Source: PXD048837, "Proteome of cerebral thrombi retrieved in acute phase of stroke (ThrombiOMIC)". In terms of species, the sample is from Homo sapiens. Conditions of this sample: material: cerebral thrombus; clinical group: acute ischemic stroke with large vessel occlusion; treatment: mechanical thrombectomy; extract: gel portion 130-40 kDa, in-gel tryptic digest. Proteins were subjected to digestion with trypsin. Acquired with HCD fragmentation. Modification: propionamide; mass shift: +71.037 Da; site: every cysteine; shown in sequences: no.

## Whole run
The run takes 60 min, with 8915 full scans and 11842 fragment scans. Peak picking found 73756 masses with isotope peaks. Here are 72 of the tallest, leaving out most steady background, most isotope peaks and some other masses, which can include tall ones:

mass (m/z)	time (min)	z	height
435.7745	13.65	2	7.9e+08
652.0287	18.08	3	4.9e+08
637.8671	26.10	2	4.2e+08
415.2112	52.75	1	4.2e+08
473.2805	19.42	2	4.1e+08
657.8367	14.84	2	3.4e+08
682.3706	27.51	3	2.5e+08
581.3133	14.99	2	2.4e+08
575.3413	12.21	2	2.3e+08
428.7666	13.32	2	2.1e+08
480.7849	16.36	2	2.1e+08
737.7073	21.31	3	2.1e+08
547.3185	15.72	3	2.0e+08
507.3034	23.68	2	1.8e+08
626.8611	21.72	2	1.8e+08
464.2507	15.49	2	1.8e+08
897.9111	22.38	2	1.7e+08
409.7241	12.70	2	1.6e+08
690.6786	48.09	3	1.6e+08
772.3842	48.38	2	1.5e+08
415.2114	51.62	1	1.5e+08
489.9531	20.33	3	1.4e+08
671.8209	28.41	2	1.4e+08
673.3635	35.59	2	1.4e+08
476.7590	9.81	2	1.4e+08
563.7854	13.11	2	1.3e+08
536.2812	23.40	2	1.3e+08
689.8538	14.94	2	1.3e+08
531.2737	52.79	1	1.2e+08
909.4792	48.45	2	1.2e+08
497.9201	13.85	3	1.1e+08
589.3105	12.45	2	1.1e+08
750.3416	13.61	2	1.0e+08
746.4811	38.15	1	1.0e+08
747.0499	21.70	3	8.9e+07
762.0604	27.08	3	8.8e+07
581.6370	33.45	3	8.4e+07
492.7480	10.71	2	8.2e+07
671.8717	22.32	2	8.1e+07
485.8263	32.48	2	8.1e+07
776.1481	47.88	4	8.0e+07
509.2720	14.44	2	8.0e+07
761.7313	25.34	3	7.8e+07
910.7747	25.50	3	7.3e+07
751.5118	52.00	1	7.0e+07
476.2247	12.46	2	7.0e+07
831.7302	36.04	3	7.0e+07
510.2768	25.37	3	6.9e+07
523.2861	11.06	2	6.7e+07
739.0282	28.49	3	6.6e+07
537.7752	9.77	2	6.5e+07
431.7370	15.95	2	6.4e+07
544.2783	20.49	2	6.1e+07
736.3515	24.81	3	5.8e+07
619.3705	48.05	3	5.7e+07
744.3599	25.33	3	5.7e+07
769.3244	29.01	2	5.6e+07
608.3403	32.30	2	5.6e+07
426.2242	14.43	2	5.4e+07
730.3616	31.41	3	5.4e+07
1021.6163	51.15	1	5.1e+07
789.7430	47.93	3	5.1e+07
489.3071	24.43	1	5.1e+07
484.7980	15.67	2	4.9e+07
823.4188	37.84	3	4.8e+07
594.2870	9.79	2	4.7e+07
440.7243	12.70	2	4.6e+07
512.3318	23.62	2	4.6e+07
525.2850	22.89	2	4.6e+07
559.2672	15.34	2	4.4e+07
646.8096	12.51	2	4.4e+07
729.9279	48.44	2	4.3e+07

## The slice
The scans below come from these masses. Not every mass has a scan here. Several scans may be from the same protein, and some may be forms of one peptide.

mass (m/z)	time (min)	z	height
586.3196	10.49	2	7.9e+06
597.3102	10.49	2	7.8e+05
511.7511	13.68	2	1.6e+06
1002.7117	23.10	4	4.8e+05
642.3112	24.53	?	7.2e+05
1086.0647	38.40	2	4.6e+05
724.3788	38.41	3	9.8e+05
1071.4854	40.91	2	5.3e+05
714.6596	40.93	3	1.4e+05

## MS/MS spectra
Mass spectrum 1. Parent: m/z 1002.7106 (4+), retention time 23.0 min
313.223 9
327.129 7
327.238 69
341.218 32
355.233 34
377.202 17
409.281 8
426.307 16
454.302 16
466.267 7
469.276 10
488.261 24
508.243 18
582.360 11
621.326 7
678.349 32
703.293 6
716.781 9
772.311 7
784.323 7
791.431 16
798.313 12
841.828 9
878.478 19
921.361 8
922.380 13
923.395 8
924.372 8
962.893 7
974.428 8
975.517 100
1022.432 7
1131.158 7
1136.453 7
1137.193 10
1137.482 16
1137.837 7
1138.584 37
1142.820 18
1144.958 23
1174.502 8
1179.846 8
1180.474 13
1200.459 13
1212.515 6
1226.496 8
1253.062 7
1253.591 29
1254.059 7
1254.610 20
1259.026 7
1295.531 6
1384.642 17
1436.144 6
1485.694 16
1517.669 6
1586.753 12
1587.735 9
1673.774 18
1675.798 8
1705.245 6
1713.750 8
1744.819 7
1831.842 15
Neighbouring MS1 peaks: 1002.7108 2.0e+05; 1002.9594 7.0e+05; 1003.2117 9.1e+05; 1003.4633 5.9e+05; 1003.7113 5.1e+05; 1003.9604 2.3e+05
First choice: LAGIVQPNDGQCHVGSDNHYSASTTMDYPSLGLMTEK
Probability correct: 99%
Source protein: Integrin beta-3 (ITGB3, P05106)
Matched peaks: y3 +TEK at 377.202 | y4 +M at 508.243 | y5 +L at 621.326 | y6 +G at 678.349 | y7 +L at 791.431 | y9 +PS at 975.517 | y9++ at 488.261 | y10 +Y at 1138.584 | y11 +D at 1253.591 | y12 +M at 1384.642 | y13 +T at 1485.694 | y14 +T at 1586.753 | y15 +S at 1673.774 | y16 +A at 1744.819 | y17 +S at 1831.842 | y23++ at 1253.062 | y31++ at 1713.750 | y31+++ at 1142.820 | b4 at 355.233 | b5 +V at 454.302 | b6 +Q at 582.360 | a4 at 327.238 | a5 at 426.307 | internal-PND at 327.129 | internal-IVQ at 341.218

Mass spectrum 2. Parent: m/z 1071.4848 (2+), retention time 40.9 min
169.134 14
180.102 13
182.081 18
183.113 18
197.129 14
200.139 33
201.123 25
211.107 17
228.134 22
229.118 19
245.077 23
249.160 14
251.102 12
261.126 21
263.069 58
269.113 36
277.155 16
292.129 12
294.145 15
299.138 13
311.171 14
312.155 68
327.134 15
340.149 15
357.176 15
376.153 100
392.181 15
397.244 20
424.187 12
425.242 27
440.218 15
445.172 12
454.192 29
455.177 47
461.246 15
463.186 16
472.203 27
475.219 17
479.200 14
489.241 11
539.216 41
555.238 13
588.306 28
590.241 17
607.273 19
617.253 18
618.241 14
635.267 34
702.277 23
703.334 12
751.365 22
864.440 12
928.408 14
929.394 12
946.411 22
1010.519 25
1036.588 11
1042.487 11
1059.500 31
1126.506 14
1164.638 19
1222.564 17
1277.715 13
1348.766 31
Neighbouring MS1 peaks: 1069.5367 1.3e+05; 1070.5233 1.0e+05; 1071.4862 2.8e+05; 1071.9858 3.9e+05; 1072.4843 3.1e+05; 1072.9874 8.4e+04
First choice: QVEDYPVDIYYLM(+15.99)DLSY
Probability correct: 99%
Source protein: Integrin beta-3 (ITGB3, P05106)
Matched peaks: y1 +Y at 182.081 | y2 +S at 269.113 | b2 +QV at 228.134 | b3 +E at 357.176 | b4 +D at 472.203 | b5 +Y at 635.267 | b8 +PVD at 946.411 | b9 +I at 1059.500 | b10 +Y at 1222.564 | y2-H2O at 251.102 | b2-NH3 at 211.107 | b3-NH3 at 340.149 | b4-H2O at 454.192 | b4-NH3 at 455.177 | b5-H2O at 617.253 | b5-NH3 at 618.241 | b8-H2O at 928.408 | b8-NH3 at 929.394 | a2 at 200.139 | a5 at 607.273 | internal-PVD at 312.155 | internal-DYP at 376.153 | internal-DIY at 392.181 | internal-YLM(+15.99) at 424.187 | internal-PVDI at 425.242 | internal-IYY at 440.218 | internal-M(+15.99)DLS at 463.186 | internal-DYPV at 475.219 | internal-LM(+15.99)DL at 489.241 | internal-YLM(+15.99)D at 539.216 | internal-PVDIY at 588.306 | internal-PVDIYY at 751.365

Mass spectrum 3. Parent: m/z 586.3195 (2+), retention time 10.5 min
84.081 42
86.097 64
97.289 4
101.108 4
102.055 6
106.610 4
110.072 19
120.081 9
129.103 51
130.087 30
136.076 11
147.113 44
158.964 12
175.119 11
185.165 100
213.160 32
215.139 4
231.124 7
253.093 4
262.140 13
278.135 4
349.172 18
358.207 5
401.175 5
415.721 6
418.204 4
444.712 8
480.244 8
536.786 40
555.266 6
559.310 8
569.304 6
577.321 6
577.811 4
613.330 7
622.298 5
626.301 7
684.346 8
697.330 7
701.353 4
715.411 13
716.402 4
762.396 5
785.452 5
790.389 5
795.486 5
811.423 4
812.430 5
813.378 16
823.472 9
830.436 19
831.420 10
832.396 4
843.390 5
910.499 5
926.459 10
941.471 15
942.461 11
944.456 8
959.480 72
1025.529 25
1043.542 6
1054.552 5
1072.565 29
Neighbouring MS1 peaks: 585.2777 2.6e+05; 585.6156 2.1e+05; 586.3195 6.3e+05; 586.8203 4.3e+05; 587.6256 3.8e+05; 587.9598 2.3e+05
First choice: VLEDRPLSDK
Probability correct: 99%
Source protein: Integrin beta-3 (ITGB3, P05106)
Matched peaks: y1 +K at 147.113 | y2 +D at 262.140 | y3 +S at 349.172 | y5 +PL at 559.310 | y6 +R at 715.411 | y6++ at 358.207 | y7 +D at 830.436 | y7++ at 415.721 | y8 +E at 959.480 | y8++ at 480.244 | y9 +L at 1072.565 | y9++ at 536.786 | b2 +VL at 213.160 | b5 +EDR at 613.330 | b7 +PL at 823.472 | b8 +S at 910.499 | b9 +D at 1025.529 | y1-H2O at 129.103 | y1-NH3 at 130.087 | y7-H2O at 812.430 | y8-H2O at 941.471 | y8-NH3 at 942.461 | y9-H2O at 1054.552 | a2 at 185.165 | precursor-H2O++ at 577.321 | precursor-NH3++ at 577.811 | internal-EDR at 401.175 | Imm-K-NH3 at 84.081 | Imm-L/I at 86.097 | Imm-K at 101.108 | Imm-E at 102.055

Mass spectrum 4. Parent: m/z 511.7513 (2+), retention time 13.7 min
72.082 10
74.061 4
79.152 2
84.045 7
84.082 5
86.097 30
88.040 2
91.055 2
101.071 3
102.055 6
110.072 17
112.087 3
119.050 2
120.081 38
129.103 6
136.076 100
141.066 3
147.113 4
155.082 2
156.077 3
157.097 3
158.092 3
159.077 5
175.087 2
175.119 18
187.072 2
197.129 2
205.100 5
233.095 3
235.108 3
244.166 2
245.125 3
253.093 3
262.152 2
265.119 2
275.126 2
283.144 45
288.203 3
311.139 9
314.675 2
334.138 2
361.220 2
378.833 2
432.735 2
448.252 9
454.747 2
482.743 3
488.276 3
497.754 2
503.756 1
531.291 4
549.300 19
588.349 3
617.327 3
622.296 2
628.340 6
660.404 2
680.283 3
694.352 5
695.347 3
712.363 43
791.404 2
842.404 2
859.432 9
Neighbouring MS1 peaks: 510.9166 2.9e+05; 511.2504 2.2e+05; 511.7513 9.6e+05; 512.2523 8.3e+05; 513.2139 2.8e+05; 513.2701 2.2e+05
First choice: YFYTSVSR
Probability correct: 99%
Source protein: HLA class I histocompatibility antigen, B alpha chain (HLA-B, P01889)
Matched peaks: y1 +R at 175.119 | y2 +S at 262.152 | y3 +V at 361.220 | y4 +S at 448.252 | y5 +T at 549.300 | y6 +Y at 712.363 | y7 +F at 859.432 | b2 +YF at 311.139 | y1-NH3 at 158.092 | y2-NH3 at 245.125 | y5-H2O at 531.291 | y6-H2O at 694.352 | y7-NH3 at 842.404 | a2 at 283.144 | internal-YT at 265.119 | Imm-V at 72.082 | Imm-T at 74.061 | Imm-R-NH3 at 112.087 | Imm-F at 120.081 | Imm-Y at 136.076

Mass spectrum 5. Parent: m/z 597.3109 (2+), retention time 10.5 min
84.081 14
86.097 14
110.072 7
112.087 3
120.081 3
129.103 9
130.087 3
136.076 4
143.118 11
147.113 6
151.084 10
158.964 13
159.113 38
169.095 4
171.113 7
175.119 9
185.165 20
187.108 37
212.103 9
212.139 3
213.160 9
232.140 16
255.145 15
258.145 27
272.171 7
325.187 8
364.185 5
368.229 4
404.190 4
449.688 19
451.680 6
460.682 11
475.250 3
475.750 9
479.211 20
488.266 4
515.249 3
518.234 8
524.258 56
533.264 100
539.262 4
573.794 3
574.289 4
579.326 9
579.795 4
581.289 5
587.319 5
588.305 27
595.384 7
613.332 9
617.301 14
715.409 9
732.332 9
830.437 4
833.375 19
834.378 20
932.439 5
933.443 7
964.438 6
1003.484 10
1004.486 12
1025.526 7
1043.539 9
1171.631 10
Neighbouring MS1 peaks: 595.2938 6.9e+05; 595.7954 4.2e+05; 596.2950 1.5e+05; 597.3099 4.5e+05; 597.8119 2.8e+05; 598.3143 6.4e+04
First choice: unassigned

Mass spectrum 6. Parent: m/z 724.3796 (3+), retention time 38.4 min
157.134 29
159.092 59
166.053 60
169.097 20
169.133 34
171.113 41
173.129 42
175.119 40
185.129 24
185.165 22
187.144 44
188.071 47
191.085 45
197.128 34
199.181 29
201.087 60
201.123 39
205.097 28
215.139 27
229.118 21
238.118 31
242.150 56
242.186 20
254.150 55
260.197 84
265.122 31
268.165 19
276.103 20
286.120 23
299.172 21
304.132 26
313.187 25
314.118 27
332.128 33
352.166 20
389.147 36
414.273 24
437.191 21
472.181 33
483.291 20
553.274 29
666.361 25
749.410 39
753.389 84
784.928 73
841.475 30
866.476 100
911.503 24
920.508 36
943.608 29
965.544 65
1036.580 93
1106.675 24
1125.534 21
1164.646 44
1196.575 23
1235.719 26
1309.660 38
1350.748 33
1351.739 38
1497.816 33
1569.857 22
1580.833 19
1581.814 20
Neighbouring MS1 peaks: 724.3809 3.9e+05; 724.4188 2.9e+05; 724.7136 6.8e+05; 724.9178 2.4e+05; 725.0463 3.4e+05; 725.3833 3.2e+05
First choice: (+42.01)-ASMGTLAFDEYGRPFLIIK
Probability correct: 99%
Source protein: T-complex protein 1 subunit epsilon (CCT5, P48643)
Matched peaks: y2 +IK at 260.197 | y3++ +I at 187.144 | y8 at 943.608 | y9 +Y at 1106.675 | y10 +E at 1235.719 | y11 +D at 1350.748 | y12 +F at 1497.816 | y12++ at 749.410 | y13++ +A at 784.928 | y14++ +L at 841.475 | y16++ +GT at 920.508 | b2 +(+42.01)-AS at 201.087 | b3 +M at 332.128 | b4 +G at 389.147 | y2-H2O at 242.186 | y16-H2O++ at 911.503 | b3-H2O at 314.118 | b5-H2O at 472.181 | a3 at 304.132 | internal-SMG at 276.103

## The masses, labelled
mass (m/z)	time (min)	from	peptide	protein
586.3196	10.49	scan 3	VLEDRPLSDK	ITGB3
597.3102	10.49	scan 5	unknown	-
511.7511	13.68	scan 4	YFYTSVSR	HLA-B
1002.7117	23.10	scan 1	LAGIVQPNDGQCHVGSDNHYSASTTMDYPSLGLMTEK	ITGB3
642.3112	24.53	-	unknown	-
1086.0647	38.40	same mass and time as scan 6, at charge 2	(+42.01)-ASMGTLAFDEYGRPFLIIK	CCT5
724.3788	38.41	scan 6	(+42.01)-ASMGTLAFDEYGRPFLIIK	CCT5
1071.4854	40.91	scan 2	QVEDYPVDIYYLM(+15.99)DLSY	ITGB3
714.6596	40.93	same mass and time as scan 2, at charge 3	QVEDYPVDIYYLM(+15.99)DLSY	ITGB3

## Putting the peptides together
- Scans 1, 2 and 3: 3 peptides of Integrin beta-3 (ITGB3, P05106). These scans cover residues 89-98, 132-148 and 288-324 of its 788 residues.